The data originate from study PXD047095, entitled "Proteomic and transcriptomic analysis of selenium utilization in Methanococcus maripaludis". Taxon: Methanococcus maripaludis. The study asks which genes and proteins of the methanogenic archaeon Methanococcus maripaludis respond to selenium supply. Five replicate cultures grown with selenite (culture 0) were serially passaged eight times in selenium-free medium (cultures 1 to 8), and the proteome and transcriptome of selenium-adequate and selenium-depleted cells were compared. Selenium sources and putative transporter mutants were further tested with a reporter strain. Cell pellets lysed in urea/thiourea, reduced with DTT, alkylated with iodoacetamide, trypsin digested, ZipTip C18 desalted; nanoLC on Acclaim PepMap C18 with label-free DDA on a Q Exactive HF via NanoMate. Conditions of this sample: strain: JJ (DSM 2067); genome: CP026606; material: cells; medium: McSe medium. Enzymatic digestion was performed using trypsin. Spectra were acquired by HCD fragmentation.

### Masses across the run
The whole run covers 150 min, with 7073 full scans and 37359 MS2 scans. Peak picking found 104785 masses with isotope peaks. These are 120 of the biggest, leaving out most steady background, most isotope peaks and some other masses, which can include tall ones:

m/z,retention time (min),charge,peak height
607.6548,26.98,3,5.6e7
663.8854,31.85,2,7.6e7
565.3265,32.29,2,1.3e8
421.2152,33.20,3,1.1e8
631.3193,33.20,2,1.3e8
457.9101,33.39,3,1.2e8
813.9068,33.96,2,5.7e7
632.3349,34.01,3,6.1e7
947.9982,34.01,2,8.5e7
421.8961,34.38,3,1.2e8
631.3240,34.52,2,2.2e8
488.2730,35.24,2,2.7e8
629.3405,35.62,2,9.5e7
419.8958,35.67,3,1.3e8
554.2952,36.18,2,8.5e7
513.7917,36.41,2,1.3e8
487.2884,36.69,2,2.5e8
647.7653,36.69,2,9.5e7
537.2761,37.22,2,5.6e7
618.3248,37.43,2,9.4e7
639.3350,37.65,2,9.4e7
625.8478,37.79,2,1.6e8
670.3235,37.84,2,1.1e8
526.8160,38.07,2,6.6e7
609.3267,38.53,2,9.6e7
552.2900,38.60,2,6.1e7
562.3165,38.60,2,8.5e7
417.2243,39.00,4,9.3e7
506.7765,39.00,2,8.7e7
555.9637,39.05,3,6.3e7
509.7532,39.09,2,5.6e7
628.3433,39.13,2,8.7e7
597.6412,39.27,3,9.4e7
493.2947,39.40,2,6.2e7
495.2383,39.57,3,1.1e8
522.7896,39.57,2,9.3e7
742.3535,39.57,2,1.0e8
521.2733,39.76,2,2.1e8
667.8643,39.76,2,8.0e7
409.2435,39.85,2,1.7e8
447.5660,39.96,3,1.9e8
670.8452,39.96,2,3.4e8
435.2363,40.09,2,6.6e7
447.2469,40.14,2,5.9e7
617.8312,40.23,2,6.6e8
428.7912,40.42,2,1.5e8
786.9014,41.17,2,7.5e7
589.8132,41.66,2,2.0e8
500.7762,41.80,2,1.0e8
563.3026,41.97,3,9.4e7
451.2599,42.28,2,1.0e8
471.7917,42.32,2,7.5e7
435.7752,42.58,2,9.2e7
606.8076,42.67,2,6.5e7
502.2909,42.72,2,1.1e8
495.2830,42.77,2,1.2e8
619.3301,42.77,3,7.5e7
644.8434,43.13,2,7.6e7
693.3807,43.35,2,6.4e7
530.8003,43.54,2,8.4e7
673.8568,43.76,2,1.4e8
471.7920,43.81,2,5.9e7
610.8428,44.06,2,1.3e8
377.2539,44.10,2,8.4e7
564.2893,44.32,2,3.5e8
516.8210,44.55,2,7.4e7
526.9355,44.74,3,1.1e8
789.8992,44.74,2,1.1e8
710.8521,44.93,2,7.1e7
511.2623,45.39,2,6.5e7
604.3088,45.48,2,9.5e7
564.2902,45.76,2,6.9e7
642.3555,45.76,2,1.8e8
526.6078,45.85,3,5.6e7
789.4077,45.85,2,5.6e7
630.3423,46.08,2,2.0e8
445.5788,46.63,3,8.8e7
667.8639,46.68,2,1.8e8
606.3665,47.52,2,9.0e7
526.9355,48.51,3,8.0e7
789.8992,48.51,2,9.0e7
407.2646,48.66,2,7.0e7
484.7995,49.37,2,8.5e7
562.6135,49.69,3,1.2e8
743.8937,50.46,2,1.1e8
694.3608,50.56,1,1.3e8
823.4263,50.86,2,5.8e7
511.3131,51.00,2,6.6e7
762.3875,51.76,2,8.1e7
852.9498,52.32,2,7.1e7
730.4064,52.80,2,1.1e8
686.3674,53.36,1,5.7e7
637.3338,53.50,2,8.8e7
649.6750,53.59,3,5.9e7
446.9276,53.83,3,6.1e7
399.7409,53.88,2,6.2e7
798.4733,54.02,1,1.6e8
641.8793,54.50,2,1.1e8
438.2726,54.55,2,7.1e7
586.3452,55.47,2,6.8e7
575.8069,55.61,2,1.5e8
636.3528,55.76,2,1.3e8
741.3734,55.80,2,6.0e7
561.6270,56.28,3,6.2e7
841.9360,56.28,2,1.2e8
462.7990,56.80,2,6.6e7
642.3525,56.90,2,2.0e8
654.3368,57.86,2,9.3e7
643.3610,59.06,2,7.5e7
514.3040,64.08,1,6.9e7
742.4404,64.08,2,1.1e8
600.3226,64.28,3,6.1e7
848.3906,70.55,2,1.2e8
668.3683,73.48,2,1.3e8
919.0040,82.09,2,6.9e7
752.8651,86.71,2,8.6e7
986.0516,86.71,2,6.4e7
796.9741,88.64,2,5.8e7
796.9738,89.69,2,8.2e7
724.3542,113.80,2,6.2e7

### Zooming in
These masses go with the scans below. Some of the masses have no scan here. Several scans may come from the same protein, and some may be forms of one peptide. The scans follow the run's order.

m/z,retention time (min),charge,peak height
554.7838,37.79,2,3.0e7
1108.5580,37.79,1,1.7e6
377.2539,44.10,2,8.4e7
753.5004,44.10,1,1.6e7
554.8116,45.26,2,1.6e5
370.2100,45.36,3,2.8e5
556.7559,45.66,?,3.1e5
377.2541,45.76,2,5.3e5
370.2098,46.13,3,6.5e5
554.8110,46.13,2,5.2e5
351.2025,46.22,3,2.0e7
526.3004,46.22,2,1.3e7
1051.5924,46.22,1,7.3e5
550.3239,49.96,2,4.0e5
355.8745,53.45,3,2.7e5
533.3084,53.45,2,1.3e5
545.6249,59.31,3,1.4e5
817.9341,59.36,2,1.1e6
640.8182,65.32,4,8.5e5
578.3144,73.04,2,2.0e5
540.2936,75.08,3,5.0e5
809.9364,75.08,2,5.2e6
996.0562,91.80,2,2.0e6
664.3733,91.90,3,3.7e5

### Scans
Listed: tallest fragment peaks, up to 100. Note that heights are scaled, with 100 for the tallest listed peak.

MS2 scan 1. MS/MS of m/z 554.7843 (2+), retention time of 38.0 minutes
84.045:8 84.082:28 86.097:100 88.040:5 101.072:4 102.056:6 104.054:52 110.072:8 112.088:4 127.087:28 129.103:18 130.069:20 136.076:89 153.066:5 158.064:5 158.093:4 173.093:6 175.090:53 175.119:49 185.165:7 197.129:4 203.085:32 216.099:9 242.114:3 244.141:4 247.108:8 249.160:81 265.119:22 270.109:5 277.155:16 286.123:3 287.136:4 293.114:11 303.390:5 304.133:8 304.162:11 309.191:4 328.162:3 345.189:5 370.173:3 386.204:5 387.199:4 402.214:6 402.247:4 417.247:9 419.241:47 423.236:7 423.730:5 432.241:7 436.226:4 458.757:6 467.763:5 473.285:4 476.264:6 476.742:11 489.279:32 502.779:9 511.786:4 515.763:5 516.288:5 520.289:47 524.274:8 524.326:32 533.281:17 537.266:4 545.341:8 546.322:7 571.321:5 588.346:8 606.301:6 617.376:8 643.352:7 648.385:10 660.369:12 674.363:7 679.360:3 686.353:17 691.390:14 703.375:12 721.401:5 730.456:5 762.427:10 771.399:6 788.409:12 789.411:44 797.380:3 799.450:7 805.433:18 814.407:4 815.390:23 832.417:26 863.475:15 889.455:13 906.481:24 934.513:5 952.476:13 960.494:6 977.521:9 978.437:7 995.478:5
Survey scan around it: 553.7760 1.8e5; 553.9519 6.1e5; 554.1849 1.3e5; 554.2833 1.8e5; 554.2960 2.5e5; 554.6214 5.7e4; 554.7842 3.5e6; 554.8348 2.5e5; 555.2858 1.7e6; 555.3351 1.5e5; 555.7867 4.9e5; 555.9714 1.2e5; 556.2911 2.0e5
Likeliest peptide: MATNK[Carbamyl]TPFR [0.90]
Protein: Ribonuclease J (rnjB, A0A2L1CB48)
Peak annotations: immonium M at 104.054 | immonium R-NH3 at 112.088 | y1-NH3 at 158.093 | a2 at 175.090 | y1 at 175.119 | b2 at 203.085 | b3-H2O at 286.123 | int ATN at 287.136 | b3 at 304.133 | int TNK[Carbamyl] at 387.199 | y3-NH3 at 402.214 | y3 at 419.241 | y4 at 520.289 | y5-NH3 at 674.363 | y5 at 691.390 | y6-NH3 at 788.409 | y6 at 805.433 | y7-NH3 at 889.455 | y7 at 906.481 | y8-NH3 at 960.494 | y8 at 977.521

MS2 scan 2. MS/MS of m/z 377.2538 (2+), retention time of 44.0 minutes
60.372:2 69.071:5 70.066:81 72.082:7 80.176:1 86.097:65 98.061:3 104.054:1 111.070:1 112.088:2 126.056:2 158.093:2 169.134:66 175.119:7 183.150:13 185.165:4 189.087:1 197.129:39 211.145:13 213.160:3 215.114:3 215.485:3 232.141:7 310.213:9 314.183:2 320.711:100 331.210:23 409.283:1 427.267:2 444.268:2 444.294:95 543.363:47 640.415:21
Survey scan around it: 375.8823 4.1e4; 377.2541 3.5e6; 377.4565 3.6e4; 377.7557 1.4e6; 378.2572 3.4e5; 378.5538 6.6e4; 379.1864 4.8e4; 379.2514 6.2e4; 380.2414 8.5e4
Likeliest peptide: IPVLVGR [0.99]
Protein: Ribonuclease J (rnjB, A0A2L1CB48)
Peak annotations: immonium P at 70.066 | immonium V at 72.082 | immonium L/I at 86.097 | immonium R-NH3 at 112.088 | y1-NH3 at 158.093 | int PV-CO at 169.134 | y1 at 175.119 | a2 at 183.150 | int VL-CO at 185.165 | int PV at 197.129 | b2 at 211.145 | int VL at 213.160 | y2-NH3 at 215.114 | y2 at 232.141 | b3 at 310.213 | y3-NH3 at 314.183 | y6²⁺ at 320.711 | y3 at 331.210 | int PVLV at 409.283 | y4-NH3 at 427.267 | y4 at 444.294 | y5 at 543.363 | y6 at 640.415

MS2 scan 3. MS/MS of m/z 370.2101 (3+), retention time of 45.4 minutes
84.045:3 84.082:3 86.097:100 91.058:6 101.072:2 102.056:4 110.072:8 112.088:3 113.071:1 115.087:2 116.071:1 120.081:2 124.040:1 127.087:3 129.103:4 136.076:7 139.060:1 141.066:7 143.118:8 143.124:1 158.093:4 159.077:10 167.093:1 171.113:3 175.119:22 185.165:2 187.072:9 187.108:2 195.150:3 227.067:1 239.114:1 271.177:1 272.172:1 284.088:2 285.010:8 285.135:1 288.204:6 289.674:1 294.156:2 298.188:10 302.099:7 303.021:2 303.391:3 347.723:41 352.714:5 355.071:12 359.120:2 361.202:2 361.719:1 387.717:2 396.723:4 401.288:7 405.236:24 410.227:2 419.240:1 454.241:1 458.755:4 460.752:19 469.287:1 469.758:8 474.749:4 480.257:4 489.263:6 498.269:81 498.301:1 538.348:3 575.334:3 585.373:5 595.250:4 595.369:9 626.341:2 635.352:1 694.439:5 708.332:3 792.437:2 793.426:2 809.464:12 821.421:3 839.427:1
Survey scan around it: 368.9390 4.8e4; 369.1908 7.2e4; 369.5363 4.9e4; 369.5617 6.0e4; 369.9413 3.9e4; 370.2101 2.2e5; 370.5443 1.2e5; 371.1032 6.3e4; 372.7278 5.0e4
Likeliest peptide: LGEDVH[Carbamidomethyl]LLR [0.90]
Protein: Ribonuclease J (rnjB, A0A2L1CB48)
Peak annotations: immonium E-H2O at 84.045 | immonium L/I at 86.097 | immonium E at 102.056 | immonium H at 110.072 | immonium R-NH3 at 112.088 | a2 at 143.118 | y1-NH3 at 158.093 | int GE-CO at 159.077 | b2 at 171.113 | y1 at 175.119 | int GE at 187.072 | y2-NH3 at 271.177 | int GED-H2O at 284.088 | y2 at 288.204 | y4-NH3²⁺ at 289.674 | int VH[Carbamidomethyl] at 294.156 | y4²⁺ at 298.188 | int GED at 302.099 | y5²⁺ at 347.723 | y6-NH3²⁺ at 396.723 | y3 at 401.288 | y6²⁺ at 405.236 | y7-H2O²⁺ at 460.752 | y7²⁺ at 469.758 | y8-H2O²⁺ at 489.263 | y8²⁺ at 498.269 | y4 at 595.369 | y5 at 694.439 | b6 at 708.332 | y6-NH3 at 792.437 | a7 at 793.426 | y6 at 809.464 | b7 at 821.421

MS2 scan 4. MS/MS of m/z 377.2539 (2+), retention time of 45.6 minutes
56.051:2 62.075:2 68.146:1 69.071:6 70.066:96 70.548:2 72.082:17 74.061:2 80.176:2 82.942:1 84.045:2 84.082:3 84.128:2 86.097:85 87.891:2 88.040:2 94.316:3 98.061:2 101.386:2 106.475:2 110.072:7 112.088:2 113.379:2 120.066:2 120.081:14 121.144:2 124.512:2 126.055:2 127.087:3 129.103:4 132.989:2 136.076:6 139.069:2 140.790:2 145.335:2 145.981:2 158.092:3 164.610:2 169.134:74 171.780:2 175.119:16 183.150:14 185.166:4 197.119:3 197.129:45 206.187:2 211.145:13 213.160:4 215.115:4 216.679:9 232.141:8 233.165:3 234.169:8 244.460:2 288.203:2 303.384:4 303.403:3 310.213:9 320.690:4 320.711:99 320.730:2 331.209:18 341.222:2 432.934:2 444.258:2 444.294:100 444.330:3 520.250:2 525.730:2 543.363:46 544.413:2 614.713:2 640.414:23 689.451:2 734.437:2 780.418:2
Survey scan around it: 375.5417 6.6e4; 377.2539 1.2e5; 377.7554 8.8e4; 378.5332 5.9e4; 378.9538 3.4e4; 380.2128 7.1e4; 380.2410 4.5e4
Same precursor as scan 2, but 2 min later. Shared peaks include that scan's b3, y1, y2, y3, y4, y5, y6 and y6²⁺.
Likeliest peptide: IPVLVGR [0.99]
Protein: Ribonuclease J (rnjB, A0A2L1CB48)
Peak annotations: immonium P at 70.066 | immonium V at 72.082 | immonium L/I at 86.097 | immonium R-NH3 at 112.088 | y1-NH3 at 158.092 | int PV-CO at 169.134 | y1 at 175.119 | a2 at 183.150 | int VL-CO at 185.166 | int PV at 197.129 | b2 at 211.145 | int VL at 213.160 | y2-NH3 at 215.115 | y2 at 232.141 | b3 at 310.213 | y6²⁺ at 320.711 | y3 at 331.209 | y4 at 444.294 | y5 at 543.363 | y6 at 640.414

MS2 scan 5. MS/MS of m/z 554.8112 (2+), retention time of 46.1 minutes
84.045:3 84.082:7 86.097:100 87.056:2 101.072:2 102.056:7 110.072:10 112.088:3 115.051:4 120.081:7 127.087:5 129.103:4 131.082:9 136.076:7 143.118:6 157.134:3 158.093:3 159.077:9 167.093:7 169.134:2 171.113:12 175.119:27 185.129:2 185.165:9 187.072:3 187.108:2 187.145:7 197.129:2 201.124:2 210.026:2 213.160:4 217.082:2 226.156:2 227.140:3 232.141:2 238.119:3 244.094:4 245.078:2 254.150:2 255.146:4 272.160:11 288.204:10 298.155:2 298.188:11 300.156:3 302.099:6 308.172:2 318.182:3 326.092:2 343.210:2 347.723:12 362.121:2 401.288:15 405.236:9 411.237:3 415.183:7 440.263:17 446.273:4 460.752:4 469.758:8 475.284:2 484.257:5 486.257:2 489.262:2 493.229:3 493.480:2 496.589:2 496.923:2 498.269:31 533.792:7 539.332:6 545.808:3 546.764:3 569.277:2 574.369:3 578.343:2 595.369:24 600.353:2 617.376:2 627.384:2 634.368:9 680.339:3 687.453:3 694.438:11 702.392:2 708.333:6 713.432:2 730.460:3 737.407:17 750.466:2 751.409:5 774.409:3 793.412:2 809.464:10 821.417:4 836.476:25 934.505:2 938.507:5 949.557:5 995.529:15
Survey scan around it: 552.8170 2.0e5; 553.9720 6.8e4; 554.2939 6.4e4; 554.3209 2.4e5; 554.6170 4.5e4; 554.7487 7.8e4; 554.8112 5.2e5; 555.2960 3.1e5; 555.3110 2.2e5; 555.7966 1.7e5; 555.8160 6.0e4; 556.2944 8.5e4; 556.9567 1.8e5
Same neutral mass as scan 3, at another charge. The peaks in common include that scan's y4, y4²⁺, y5, y5²⁺, y6, y6²⁺, y7²⁺ and y8²⁺.
Likeliest peptide: LGEDVH[Carbamidomethyl]LLR [0.90]
Protein: Ribonuclease J (rnjB, A0A2L1CB48)
Peak annotations: immonium E-H2O at 84.045 | immonium L/I at 86.097 | immonium E at 102.056 | immonium H at 110.072 | immonium R-NH3 at 112.088 | a2 at 143.118 | y1-NH3 at 158.093 | int GE-CO at 159.077 | b2 at 171.113 | y1 at 175.119 | int GE at 187.072 | int ED-CO at 217.082 | int ED at 245.078 | a3 at 272.160 | y2 at 288.204 | y4²⁺ at 298.188 | b3 at 300.156 | int GED at 302.099 | int H[Carbamidomethyl]L at 308.172 | y5²⁺ at 347.723 | y3 at 401.288 | y6²⁺ at 405.236 | b4 at 415.183 | y7-H2O²⁺ at 460.752 | y7²⁺ at 469.758 | y8-H2O²⁺ at 489.262 | y8²⁺ at 498.269 | prec-H2O²⁺ at 545.808 | y4-NH3 at 578.343 | y4 at 595.369 | a6 at 680.339 | y5 at 694.438 | b6 at 708.333 | y6 at 809.464 | b7 at 821.417 | b8 at 934.505 | y7 at 938.507 | y8 at 995.529

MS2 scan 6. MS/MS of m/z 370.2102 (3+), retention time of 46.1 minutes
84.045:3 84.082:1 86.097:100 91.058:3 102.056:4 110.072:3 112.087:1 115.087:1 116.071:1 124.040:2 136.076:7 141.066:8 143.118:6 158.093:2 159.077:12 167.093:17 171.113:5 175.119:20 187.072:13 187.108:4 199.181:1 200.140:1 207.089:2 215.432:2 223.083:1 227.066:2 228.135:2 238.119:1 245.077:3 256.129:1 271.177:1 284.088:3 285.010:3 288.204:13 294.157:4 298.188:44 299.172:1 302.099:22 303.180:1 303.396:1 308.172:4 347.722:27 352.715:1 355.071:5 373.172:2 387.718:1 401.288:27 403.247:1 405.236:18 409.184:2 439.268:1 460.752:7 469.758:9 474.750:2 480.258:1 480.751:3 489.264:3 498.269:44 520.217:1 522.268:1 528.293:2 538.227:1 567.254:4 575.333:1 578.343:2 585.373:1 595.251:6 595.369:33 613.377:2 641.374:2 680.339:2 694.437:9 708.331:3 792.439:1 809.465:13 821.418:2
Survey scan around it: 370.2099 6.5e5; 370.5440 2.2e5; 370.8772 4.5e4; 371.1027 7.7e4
The same precursor as scan 3. Shared peaks include scan 3's y4, y4²⁺, y5, y5²⁺, y6, y6²⁺, y7²⁺ and y8²⁺.
Likeliest peptide: LGEDVH[Carbamidomethyl]LLR [0.90]
Protein: Ribonuclease J (rnjB, A0A2L1CB48)
Peak annotations: immonium E-H2O at 84.045 | immonium L/I at 86.097 | immonium E at 102.056 | immonium H at 110.072 | immonium R-NH3 at 112.087 | a2 at 143.118 | y1-NH3 at 158.093 | int GE-CO at 159.077 | b2 at 171.113 | y1 at 175.119 | int GE at 187.072 | int ED-H2O at 227.066 | int ED at 245.077 | y2-NH3 at 271.177 | int GED-H2O at 284.088 | y2 at 288.204 | int VH[Carbamidomethyl] at 294.157 | y4²⁺ at 298.188 | int GED at 302.099 | int H[Carbamidomethyl]L at 308.172 | y5²⁺ at 347.722 | y3 at 401.288 | y6²⁺ at 405.236 | int DVH[Carbamidomethyl] at 409.184 | y7-H2O²⁺ at 460.752 | y7²⁺ at 469.758 | y8-H2O²⁺ at 489.264 | y8²⁺ at 498.269 | int DVH[Carbamidomethyl]L at 522.268 | int EDVH[Carbamidomethyl] at 538.227 | y4-NH3 at 578.343 | y4 at 595.369 | a6 at 680.339 | y5 at 694.437 | b6 at 708.331 | y6-NH3 at 792.439 | y6 at 809.465 | b7 at 821.418

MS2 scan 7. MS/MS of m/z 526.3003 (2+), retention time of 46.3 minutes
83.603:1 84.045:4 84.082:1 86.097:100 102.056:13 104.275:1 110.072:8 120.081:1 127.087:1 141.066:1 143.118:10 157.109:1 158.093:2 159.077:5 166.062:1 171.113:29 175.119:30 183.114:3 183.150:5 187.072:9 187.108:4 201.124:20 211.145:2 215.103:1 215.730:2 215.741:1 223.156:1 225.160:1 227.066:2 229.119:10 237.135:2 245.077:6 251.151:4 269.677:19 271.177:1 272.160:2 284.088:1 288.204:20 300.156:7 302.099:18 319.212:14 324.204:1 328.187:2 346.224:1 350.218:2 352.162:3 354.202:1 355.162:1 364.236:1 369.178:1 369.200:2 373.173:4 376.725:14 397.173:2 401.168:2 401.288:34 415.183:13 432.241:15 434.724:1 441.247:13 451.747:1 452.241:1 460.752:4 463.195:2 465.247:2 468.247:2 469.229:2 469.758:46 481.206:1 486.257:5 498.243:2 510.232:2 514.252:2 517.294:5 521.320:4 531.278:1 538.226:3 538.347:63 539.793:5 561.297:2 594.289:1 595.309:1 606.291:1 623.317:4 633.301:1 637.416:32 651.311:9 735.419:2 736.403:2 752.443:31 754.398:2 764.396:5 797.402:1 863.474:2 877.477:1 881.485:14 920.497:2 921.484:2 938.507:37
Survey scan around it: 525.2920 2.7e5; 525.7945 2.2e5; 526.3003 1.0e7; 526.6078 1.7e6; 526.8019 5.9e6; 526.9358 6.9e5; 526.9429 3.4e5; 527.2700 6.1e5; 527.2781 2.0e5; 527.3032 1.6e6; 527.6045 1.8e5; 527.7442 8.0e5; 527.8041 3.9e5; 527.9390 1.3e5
Relative to scan 5, this peptide measures about 57.02 Da lighter. Shared peaks include scan 5's b2, b3, b4, y1, y2 and y3. Shifted by that mass, divided by the ion's charge: scan 5's b6 to 651.311, b7 to 764.396, b8 to 877.477, y4 to 538.347, y4²⁺ to 269.677.
Likeliest peptide: LGEDVHLLR [0.99]
Protein: Ribonuclease J (rnjB, A0A2L1CB48)
Peak annotations: immonium E-H2O at 84.045 | immonium L/I at 86.097 | immonium E at 102.056 | immonium H at 110.072 | a2 at 143.118 | y1-H2O at 157.109 | y1-NH3 at 158.093 | int GE-CO at 159.077 | b2 at 171.113 | y1 at 175.119 | int GE at 187.072 | int DV-CO at 187.108 | int DV at 215.103 | int HL-CO at 223.156 | int ED-H2O at 227.066 | int VH at 237.135 | int ED at 245.077 | int HL at 251.151 | y4²⁺ at 269.677 | y2-NH3 at 271.177 | a3 at 272.160 | int GED-H2O at 284.088 | y2 at 288.204 | b3 at 300.156 | int GED at 302.099 | y5²⁺ at 319.212 | int VHL at 350.218 | int DVH at 352.162 | int HLL at 364.236 | y6²⁺ at 376.725 | b4-H2O at 397.173 | int GEDV at 401.168 | y3 at 401.288 | b4 at 415.183 | y7-H2O²⁺ at 432.241 | y7²⁺ at 441.247 | y8-H2O²⁺ at 460.752 | int DVHL at 465.247 | y8²⁺ at 469.758 | int EDVH at 481.206 | a5 at 486.257 | b5 at 514.252 | prec-H2O²⁺ at 517.294 | y4-NH3 at 521.320 | y4 at 538.347 | a6 at 623.317 | b6-H2O at 633.301 | y5 at 637.416 | b6 at 651.311 | y6-NH3 at 735.419 | a7 at 736.403 | y6 at 752.443 | b7 at 764.396 | y7-H2O at 863.474 | b8 at 877.477 | y7 at 881.485 | y8-H2O at 920.497 | y8-NH3 at 921.484 | y8 at 938.507

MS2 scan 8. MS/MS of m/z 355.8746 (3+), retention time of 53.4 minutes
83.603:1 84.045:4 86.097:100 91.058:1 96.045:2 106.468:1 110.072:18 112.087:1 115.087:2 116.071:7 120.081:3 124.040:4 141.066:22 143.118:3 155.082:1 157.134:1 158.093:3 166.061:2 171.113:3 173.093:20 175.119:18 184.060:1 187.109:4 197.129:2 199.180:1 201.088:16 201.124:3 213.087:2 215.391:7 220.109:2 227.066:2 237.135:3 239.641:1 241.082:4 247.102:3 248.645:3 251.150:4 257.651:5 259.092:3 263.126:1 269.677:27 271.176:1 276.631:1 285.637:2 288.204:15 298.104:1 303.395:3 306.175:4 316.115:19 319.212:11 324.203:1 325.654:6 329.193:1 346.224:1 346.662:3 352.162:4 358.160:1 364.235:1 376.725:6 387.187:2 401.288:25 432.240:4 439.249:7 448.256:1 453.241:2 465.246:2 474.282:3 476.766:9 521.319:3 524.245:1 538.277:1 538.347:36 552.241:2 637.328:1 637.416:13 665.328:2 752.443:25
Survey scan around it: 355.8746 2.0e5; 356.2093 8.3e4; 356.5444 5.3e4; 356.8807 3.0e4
Against scan 7, the neutral mass is about 14.02 Da heavier. Recurring here: that scan's y2, y3, y4, y4²⁺, y5, y5²⁺, y6 and y6²⁺. Moved by the same mass, divided by the ion's charge: scan 7's b6 to 665.328, y7²⁺ to 448.256, y8²⁺ to 476.766.
Likeliest peptide: LGE[Methyl]DVHLLR [0.90]
Protein: Ribonuclease J (rnjB, A0A2L1CB48)
Peak annotations: immonium L/I at 86.097 | immonium H at 110.072 | immonium R-NH3 at 112.087 | a2 at 143.118 | y1-NH3 at 158.093 | b2 at 171.113 | int GE[Methyl]-CO at 173.093 | y1 at 175.119 | int GE[Methyl] at 201.088 | int VH at 237.135 | int E[Methyl]D-H2O at 241.082 | int HL at 251.150 | int E[Methyl]D at 259.092 | y4²⁺ at 269.677 | y2-NH3 at 271.176 | y2 at 288.204 | int GE[Methyl]D-H2O at 298.104 | int GE[Methyl]D at 316.115 | y5²⁺ at 319.212 | int DVH at 352.162 | int E[Methyl]DV at 358.160 | int HLL at 364.235 | y6²⁺ at 376.725 | y3 at 401.288 | y7-H2O²⁺ at 439.249 | y7²⁺ at 448.256 | int DVHL at 465.246 | y8²⁺ at 476.766 | y4-NH3 at 521.319 | y4 at 538.347 | a6 at 637.328 | y5 at 637.416 | b6 at 665.328 | y6 at 752.443

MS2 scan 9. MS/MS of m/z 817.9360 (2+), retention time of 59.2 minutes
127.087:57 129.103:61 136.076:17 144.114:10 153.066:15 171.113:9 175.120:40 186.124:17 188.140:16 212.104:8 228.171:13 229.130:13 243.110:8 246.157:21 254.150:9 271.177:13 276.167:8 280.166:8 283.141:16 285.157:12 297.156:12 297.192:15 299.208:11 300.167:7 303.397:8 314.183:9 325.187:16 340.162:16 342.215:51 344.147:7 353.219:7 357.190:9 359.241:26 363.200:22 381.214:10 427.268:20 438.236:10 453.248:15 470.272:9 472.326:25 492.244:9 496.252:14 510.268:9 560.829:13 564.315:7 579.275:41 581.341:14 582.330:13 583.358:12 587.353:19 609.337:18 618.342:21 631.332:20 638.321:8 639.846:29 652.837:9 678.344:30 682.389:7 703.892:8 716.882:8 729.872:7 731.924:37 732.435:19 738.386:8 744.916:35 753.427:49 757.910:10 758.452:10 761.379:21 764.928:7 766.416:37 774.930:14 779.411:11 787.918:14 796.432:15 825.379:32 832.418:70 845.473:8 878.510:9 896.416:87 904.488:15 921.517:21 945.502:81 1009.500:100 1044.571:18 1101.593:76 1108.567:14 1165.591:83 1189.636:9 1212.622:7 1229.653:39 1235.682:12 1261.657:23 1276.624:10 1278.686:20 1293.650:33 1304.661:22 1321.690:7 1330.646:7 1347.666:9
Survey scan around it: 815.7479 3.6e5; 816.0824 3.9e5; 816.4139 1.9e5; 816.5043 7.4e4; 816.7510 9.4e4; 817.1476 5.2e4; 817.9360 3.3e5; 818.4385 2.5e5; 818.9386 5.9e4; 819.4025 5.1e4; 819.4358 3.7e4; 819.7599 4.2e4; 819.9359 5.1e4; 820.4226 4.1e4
Likeliest peptide: IGK[Carbamyl]QGVIAM[Oxidation]VSESTR [0.90]
Protein: Ribonuclease J (rnjB, A0A2L1CB48)
Peak annotations: b2 at 171.113 | y1 at 175.120 | y2 at 276.167 | int QGV at 285.157 | b3-NH3 at 325.187 | b3 at 342.215 | int GK[Carbamyl]Q at 357.190 | y3 at 363.200 | b4-NH3 at 453.248 | b4 at 470.272 | y4 at 492.244 | y9-H2O²⁺ at 496.252 | b5-NH3 at 510.268 | y5 at 579.275 | b6-NH3 at 609.337 | y12-H2O²⁺ at 638.321 | y6 at 678.344 | y7-CH4SO at 761.379 | y7 at 825.379 | y8-CH4SO at 832.418 | y8 at 896.416 | y9-CH4SO at 945.502 | y9 at 1009.500 | y10-CH4SO at 1044.571 | y11-CH4SO at 1101.593 | y10 at 1108.567 | y11 at 1165.591 | y12-CH4SO at 1229.653 | y12-NH3 at 1276.624 | y12 at 1293.650

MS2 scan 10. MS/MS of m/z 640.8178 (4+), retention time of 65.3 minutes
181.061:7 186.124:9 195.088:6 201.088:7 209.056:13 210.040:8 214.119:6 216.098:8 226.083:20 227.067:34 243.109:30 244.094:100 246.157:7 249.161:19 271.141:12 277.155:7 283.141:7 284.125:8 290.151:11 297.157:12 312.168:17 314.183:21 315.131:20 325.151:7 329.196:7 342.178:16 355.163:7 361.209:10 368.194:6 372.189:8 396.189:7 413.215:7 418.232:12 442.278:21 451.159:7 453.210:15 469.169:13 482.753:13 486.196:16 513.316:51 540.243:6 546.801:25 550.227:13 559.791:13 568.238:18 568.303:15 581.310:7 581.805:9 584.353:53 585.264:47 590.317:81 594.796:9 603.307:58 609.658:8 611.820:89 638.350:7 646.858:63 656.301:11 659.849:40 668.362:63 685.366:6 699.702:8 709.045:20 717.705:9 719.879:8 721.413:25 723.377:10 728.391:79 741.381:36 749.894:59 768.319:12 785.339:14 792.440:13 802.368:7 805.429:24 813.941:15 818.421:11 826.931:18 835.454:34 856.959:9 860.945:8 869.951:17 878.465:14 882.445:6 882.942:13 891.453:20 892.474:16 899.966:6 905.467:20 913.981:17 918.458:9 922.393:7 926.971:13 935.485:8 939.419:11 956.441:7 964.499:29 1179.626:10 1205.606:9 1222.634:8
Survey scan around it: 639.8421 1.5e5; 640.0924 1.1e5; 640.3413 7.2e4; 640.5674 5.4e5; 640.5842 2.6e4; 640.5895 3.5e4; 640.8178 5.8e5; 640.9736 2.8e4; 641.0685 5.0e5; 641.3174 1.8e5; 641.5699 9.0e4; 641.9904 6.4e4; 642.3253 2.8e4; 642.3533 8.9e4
Likeliest peptide: no peptide assigned

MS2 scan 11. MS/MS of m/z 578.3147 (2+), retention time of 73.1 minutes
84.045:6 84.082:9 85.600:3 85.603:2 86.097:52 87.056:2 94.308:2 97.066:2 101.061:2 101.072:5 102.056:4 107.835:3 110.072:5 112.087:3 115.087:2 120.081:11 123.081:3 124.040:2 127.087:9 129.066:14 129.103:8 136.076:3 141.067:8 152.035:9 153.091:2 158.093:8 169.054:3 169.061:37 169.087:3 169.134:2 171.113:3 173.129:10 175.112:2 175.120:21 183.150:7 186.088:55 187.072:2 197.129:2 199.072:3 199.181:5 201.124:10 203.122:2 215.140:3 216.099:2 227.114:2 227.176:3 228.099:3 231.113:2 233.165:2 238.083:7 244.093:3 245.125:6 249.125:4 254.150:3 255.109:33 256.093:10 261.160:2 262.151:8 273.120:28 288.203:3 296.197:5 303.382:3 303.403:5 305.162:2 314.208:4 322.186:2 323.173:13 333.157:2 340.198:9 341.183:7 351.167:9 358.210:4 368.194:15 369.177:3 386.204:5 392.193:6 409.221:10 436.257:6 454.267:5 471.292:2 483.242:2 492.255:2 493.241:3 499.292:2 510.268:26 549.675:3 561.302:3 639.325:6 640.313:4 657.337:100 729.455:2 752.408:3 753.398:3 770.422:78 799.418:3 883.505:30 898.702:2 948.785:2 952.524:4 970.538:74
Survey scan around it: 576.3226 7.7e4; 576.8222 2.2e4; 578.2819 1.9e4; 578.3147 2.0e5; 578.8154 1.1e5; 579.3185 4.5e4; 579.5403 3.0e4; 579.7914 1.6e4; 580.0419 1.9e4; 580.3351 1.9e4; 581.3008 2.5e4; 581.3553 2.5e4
Likeliest peptide: GQSLIFTFSR [0.99]
Protein: Helicase (HNP85_000994, A0A8T4H6C6)
Peak annotations: immonium Q-NH3 at 84.045 | immonium L/I at 86.097 | immonium Q at 101.072 | immonium R-NH3 at 112.087 | immonium F at 120.081 | a2 at 158.093 | b2-NH3 at 169.061 | int SL-CO at 173.129 | y1 at 175.120 | b2 at 186.088 | int LI-CO at 199.181 | int SL at 201.124 | int QS at 216.099 | int LI at 227.176 | int FT-H2O at 231.113 | int IF-CO at 233.165 | a3 at 245.125 | int FT at 249.125 | b3-H2O at 255.109 | b3-NH3 at 256.093 | int IF at 261.160 | y2 at 262.151 | b3 at 273.120 | int SLI-H2O at 296.197 | int SLI at 314.208 | a4 at 358.210 | b4-H2O at 368.194 | b4-NH3 at 369.177 | b4 at 386.204 | y3-NH3 at 392.193 | y3 at 409.221 | a5 at 471.292 | y4-H2O at 492.255 | y4-NH3 at 493.241 | b5 at 499.292 | y4 at 510.268 | y5-H2O at 639.325 | y5-NH3 at 640.313 | y5 at 657.337 | y6-H2O at 752.408 | y6-NH3 at 753.398 | y6 at 770.422 | y7 at 883.505 | y8-H2O at 952.524 | y8 at 970.538

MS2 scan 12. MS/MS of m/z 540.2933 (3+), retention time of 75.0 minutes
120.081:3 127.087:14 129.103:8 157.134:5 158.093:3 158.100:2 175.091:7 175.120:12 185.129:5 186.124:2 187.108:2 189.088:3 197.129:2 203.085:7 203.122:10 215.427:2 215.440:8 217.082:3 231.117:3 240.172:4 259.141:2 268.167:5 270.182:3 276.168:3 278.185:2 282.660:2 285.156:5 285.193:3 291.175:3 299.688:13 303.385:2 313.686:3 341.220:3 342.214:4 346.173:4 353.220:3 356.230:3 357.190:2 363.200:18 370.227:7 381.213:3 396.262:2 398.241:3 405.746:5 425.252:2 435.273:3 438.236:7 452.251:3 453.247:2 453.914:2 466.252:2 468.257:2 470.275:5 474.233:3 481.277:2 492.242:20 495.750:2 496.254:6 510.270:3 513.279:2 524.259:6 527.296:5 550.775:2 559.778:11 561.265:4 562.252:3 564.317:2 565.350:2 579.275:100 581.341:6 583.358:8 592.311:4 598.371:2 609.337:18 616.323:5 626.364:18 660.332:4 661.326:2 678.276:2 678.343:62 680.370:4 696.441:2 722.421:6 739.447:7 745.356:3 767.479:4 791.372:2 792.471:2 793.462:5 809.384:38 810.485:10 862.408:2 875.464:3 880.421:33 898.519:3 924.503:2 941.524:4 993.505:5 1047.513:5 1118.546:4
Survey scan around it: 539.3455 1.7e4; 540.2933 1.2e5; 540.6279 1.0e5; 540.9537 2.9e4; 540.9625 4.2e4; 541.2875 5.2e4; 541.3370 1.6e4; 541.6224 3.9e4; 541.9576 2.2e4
Relative to scan 9, the neutral mass is about 16.00 Da lighter. Shared peaks include that scan's b3, b4, y1, y2, y3, y4, y5 and y6. Shifted by that mass: scan 9's y7 to 809.384, y8 to 880.421, y9 to 993.505.
Likeliest peptide: IGK[Carbamyl]QGVIAMVSESTR [0.55] / [Carbamyl]-IGKQGVIAMVSESTR [0.35]
The fragments leave the site open.
Protein: Ribonuclease J (rnjB, A0A2L1CB48)
Peak annotations (first sequence): int IA-CO at 157.134 | y1-NH3 at 158.093 | int AM-CO at 175.091 | y1 at 175.120 | int IA at 185.129 | int VS at 187.108 | int ST at 189.088 | int AM at 203.085 | int MV-CO at 203.122 | int SE at 217.082 | int MV at 231.117 | y2-NH3 at 259.141 | int GVI at 270.182 | y2 at 276.168 | int QGV at 285.156 | b6²⁺ at 313.686 | int GVIA at 341.220 | b3 at 342.214 | y3-NH3 at 346.173 | int GK[Carbamyl]Q at 357.190 | y3 at 363.200 | b7²⁺ at 370.227 | int QGVI at 398.241 | b8²⁺ at 405.746 | b4-NH3 at 453.247 | b4 at 470.275 | y4-H2O at 474.233 | y4 at 492.242 | b5-NH3 at 510.270 | b5 at 527.296 | y5-H2O at 561.265 | y5-NH3 at 562.252 | b11²⁺ at 564.317 | y5 at 579.275 | a6 at 598.371 | b6-NH3 at 609.337 | b6 at 626.364 | y6-H2O at 660.332 | y6 at 678.343 | b7-NH3 at 722.421 | b7 at 739.447 | y7-H2O at 791.372 | b8-H2O at 792.471 | b8-NH3 at 793.462 | y7 at 809.384 | b8 at 810.485 | y8-H2O at 862.408 | y8 at 880.421 | b9-NH3 at 924.503 | b9 at 941.524 | y9 at 993.505

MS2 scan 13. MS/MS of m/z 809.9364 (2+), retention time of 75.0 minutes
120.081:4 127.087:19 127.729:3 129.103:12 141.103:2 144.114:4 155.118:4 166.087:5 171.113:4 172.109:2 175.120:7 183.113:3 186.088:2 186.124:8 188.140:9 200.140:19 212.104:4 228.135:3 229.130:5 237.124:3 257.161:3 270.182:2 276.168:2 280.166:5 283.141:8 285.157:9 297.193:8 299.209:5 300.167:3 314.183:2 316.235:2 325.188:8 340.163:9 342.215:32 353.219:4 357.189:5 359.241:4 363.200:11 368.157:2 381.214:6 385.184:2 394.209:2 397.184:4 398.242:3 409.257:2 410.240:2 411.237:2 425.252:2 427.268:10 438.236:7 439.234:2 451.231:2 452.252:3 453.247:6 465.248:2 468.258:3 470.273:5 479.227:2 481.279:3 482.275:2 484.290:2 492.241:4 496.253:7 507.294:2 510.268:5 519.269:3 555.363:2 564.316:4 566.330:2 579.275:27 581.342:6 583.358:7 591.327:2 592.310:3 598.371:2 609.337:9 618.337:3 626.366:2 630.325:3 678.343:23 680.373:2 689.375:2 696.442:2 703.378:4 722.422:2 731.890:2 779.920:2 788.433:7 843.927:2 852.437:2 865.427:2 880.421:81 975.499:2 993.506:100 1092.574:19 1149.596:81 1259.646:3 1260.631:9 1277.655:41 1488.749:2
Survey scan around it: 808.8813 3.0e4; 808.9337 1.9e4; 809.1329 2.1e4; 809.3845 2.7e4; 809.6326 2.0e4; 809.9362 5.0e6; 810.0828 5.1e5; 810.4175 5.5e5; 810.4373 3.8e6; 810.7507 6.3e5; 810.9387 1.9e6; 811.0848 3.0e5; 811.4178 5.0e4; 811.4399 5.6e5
Relative to scan 9, the neutral mass is about 16.00 Da lighter. Shared peaks include that scan's b3, b4, y1, y2, y3, y4, y5 and y6. Moved by the same mass: that scan's y8 to 880.421, y9 to 993.506, y10 to 1092.574, y11 to 1149.596, y12 to 1277.655.
Likeliest peptide: IGK[Carbamyl]QGVIAMVSESTR [0.80] / [Carbamyl]-IGKQGVIAMVSESTR [0.05]
The fragments leave the site open.
Protein: Ribonuclease J (rnjB, A0A2L1CB48)
Peak annotations (first sequence): b2 at 171.113 | y1 at 175.120 | int QG at 186.088 | int GK[Carbamyl] at 229.130 | int GVI at 270.182 | y2 at 276.168 | int QGV at 285.157 | int K[Carbamyl]Q at 300.167 | b3-NH3 at 325.188 | b3 at 342.215 | int GK[Carbamyl]Q at 357.189 | y3 at 363.200 | int QGVI at 398.242 | b4-NH3 at 453.247 | b4 at 470.273 | y4 at 492.241 | b5-NH3 at 510.268 | b11²⁺ at 564.316 | y5 at 579.275 | a6 at 598.371 | b6-NH3 at 609.337 | b6 at 626.366 | y12-H2O²⁺ at 630.325 | y6 at 678.343 | b7-NH3 at 722.422 | y8 at 880.421 | y9-H2O at 975.499 | y9 at 993.506 | y10 at 1092.574 | y11 at 1149.596 | y12-H2O at 1259.646 | y12-NH3 at 1260.631 | y12 at 1277.655 | y14-NH3 at 1488.749

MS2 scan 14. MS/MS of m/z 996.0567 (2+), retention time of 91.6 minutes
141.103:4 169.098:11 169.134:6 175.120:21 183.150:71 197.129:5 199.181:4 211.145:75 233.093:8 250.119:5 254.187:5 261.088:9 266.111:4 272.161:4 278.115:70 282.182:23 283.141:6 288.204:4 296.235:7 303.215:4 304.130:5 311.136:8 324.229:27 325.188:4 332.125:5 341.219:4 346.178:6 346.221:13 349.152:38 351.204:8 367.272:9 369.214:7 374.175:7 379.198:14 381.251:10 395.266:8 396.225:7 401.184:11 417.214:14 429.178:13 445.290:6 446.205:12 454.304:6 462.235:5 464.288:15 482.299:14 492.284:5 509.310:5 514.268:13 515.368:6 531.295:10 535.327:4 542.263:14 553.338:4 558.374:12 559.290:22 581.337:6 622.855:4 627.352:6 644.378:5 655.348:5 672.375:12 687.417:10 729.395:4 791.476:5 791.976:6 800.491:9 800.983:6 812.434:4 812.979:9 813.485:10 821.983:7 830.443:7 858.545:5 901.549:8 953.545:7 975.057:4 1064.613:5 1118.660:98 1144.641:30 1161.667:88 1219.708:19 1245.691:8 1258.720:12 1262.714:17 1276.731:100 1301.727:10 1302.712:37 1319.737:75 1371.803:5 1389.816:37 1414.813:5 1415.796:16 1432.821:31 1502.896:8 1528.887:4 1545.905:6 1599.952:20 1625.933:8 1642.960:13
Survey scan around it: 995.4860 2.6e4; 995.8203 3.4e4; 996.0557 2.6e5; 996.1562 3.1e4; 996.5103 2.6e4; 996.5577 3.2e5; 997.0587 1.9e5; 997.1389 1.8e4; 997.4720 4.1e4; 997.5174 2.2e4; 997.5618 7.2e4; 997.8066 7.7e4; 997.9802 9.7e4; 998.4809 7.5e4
Likeliest peptide: YNAPIIGTPYTLELVK[Carbamyl]R [0.90]
Protein: Ribonuclease J (rnjB, A0A2L1CB48)
Peak annotations: int AP-CO at 141.103 | int AP at 169.098 | y1 at 175.120 | int PI-CO at 183.150 | int PI at 211.145 | a2 at 250.119 | b2-NH3 at 261.088 | int IGT at 272.161 | b2 at 278.115 | int API at 282.182 | int NAP at 283.141 | int PII at 324.229 | b3-NH3 at 332.125 | y2 at 346.221 | b3 at 349.152 | int IGTP at 369.214 | int PIIG at 381.251 | int APII at 395.266 | int NAPI at 396.225 | b4-NH3 at 429.178 | y3 at 445.290 | b4 at 446.205 | int PIIGT at 482.299 | a5 at 531.295 | b5-NH3 at 542.263 | y4 at 558.374 | b5 at 559.290 | y9²⁺ at 581.337 | y10-H2O²⁺ at 622.855 | a6 at 644.378 | b6-NH3 at 655.348 | b6 at 672.375 | y5 at 687.417 | b7 at 729.395 | b8-H2O at 812.434 | y14-H2O²⁺ at 812.979 | y14-H2O²⁺ M+1 at 813.485 | y14²⁺ at 821.983 | b8 at 830.443 | y7 at 901.549 | y8 at 1064.613 | y9-NH3 at 1144.641 | y9 at 1161.667 | y10-NH3 at 1245.691 | y10 at 1262.714 | y11-H2O at 1301.727 | y11-NH3 at 1302.712 | y11 at 1319.737 | y12-H2O at 1414.813 | y12-NH3 at 1415.796 | y12 at 1432.821 | y13-NH3 at 1528.887 | y13 at 1545.905 | y14-NH3 at 1625.933 | y14 at 1642.960

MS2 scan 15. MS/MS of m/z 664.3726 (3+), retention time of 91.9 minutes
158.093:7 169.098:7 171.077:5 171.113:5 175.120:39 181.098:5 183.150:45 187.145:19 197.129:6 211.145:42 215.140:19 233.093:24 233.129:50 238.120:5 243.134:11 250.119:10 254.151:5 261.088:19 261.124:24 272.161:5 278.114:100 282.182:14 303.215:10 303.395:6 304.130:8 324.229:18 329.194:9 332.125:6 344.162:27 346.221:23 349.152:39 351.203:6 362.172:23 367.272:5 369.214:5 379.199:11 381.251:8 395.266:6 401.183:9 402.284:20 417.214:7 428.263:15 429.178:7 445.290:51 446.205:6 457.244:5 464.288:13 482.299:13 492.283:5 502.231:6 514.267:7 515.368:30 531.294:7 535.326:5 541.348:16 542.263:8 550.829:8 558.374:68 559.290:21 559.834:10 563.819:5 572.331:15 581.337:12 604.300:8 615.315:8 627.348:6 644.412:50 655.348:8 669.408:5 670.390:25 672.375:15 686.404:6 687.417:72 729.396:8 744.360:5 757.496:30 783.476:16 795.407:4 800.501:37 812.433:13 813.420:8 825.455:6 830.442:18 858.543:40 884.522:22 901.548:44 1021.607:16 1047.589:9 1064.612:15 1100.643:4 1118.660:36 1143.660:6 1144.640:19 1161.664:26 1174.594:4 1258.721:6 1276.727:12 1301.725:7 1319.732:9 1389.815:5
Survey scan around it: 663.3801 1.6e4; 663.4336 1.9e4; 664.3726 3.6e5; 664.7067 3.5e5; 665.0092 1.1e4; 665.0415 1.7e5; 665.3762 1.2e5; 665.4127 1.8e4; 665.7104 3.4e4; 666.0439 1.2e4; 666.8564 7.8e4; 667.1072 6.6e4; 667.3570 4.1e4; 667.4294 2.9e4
Same neutral mass as scan 14, at another charge and at about the same time. Shared peaks include that scan's y3, y4, y5, y7, y8, y9, y9²⁺ and y11.
Likeliest peptide: YNAPIIGTPYTLELVK[Carbamyl]R [0.90]
Protein: Ribonuclease J (rnjB, A0A2L1CB48)
Peak annotations: y1-NH3 at 158.093 | int AP at 169.098 | int IG at 171.113 | y1 at 175.120 | int PI-CO at 183.150 | int TL-CO at 187.145 | int TL-H2O at 197.129 | int PI at 211.145 | int TL at 215.140 | int PY-CO at 233.129 | int LE at 243.134 | a2 at 250.119 | int IGT-H2O at 254.151 | b2-NH3 at 261.088 | int PY at 261.124 | int IGT at 272.161 | b2 at 278.114 | int API at 282.182 | int PII at 324.229 | y2-NH3 at 329.194 | b3-NH3 at 332.125 | int TPY-H2O at 344.162 | y2 at 346.221 | b3 at 349.152 | int TPY at 362.172 | int IGTP at 369.214 | int PIIG at 381.251 | int APII at 395.266 | y3-NH3 at 428.263 | b4-NH3 at 429.178 | y3 at 445.290 | b4 at 446.205 | int PIIGT at 482.299 | a5 at 531.294 | y4-NH3 at 541.348 | b5-NH3 at 542.263 | y4 at 558.374 | b5 at 559.290 | y9-H2O²⁺ at 572.331 | y9²⁺ at 581.337 | int PYTLE at 604.300 | b6-NH3 at 655.348 | y5-H2O at 669.408 | y5-NH3 at 670.390 | b6 at 672.375 | y5 at 687.417 | b7 at 729.396 | y6-NH3 at 783.476 | y6 at 800.501 | b8-H2O at 812.433 | b8-NH3 at 813.420 | b8 at 830.442 | y7-NH3 at 884.522 | y7 at 901.548 | y8-NH3 at 1047.589 | y8 at 1064.612 | y9-H2O at 1143.660 | y9-NH3 at 1144.640 | y9 at 1161.664 | y11-H2O at 1301.725 | y11 at 1319.732

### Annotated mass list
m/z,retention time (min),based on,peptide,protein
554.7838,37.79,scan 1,MATNK[Carbamyl]TPFR,rnjB
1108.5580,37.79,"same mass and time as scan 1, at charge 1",MATNK[Carbamyl]TPFR,rnjB
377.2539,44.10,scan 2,IPVLVGR,rnjB
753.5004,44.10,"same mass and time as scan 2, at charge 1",IPVLVGR,rnjB
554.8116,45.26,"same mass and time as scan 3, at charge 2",LGEDVH[Carbamidomethyl]LLR,rnjB
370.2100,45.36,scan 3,LGEDVH[Carbamidomethyl]LLR,rnjB
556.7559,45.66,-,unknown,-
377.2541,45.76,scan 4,IPVLVGR,rnjB
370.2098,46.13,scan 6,LGEDVH[Carbamidomethyl]LLR,rnjB
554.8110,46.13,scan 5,LGEDVH[Carbamidomethyl]LLR,rnjB
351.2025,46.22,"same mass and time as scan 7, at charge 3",LGEDVHLLR,rnjB
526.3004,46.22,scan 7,LGEDVHLLR,rnjB
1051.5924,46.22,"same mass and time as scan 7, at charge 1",LGEDVHLLR,rnjB
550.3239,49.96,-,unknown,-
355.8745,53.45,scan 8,LGE[Methyl]DVHLLR,rnjB
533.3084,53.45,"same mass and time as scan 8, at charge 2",LGE[Methyl]DVHLLR,rnjB
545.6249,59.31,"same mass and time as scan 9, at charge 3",IGK[Carbamyl]QGVIAM[Oxidation]VSESTR,rnjB
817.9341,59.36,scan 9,IGK[Carbamyl]QGVIAM[Oxidation]VSESTR,rnjB
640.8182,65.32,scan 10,unknown,-
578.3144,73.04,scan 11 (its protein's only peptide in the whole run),GQSLIFTFSR,Helicase (A0A8T4H6C6) (rests on one peptide)
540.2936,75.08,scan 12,IGK[Carbamyl]QGVIAMVSESTR (site uncertain),rnjB
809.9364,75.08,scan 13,IGK[Carbamyl]QGVIAMVSESTR (site uncertain),rnjB
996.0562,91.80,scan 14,YNAPIIGTPYTLELVK[Carbamyl]R,rnjB
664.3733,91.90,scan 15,YNAPIIGTPYTLELVK[Carbamyl]R,rnjB

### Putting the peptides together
- Scans 1, 2, 3, 4, 5, 6, 7, 8, 9, 12, 13, 14 and 15: 5 peptides of Ribonuclease J (rnjB, A0A2L1CB48). These scans cover residues 97-113, 194-208, 264-270, 333-341 and 429-437 of its 448 residues.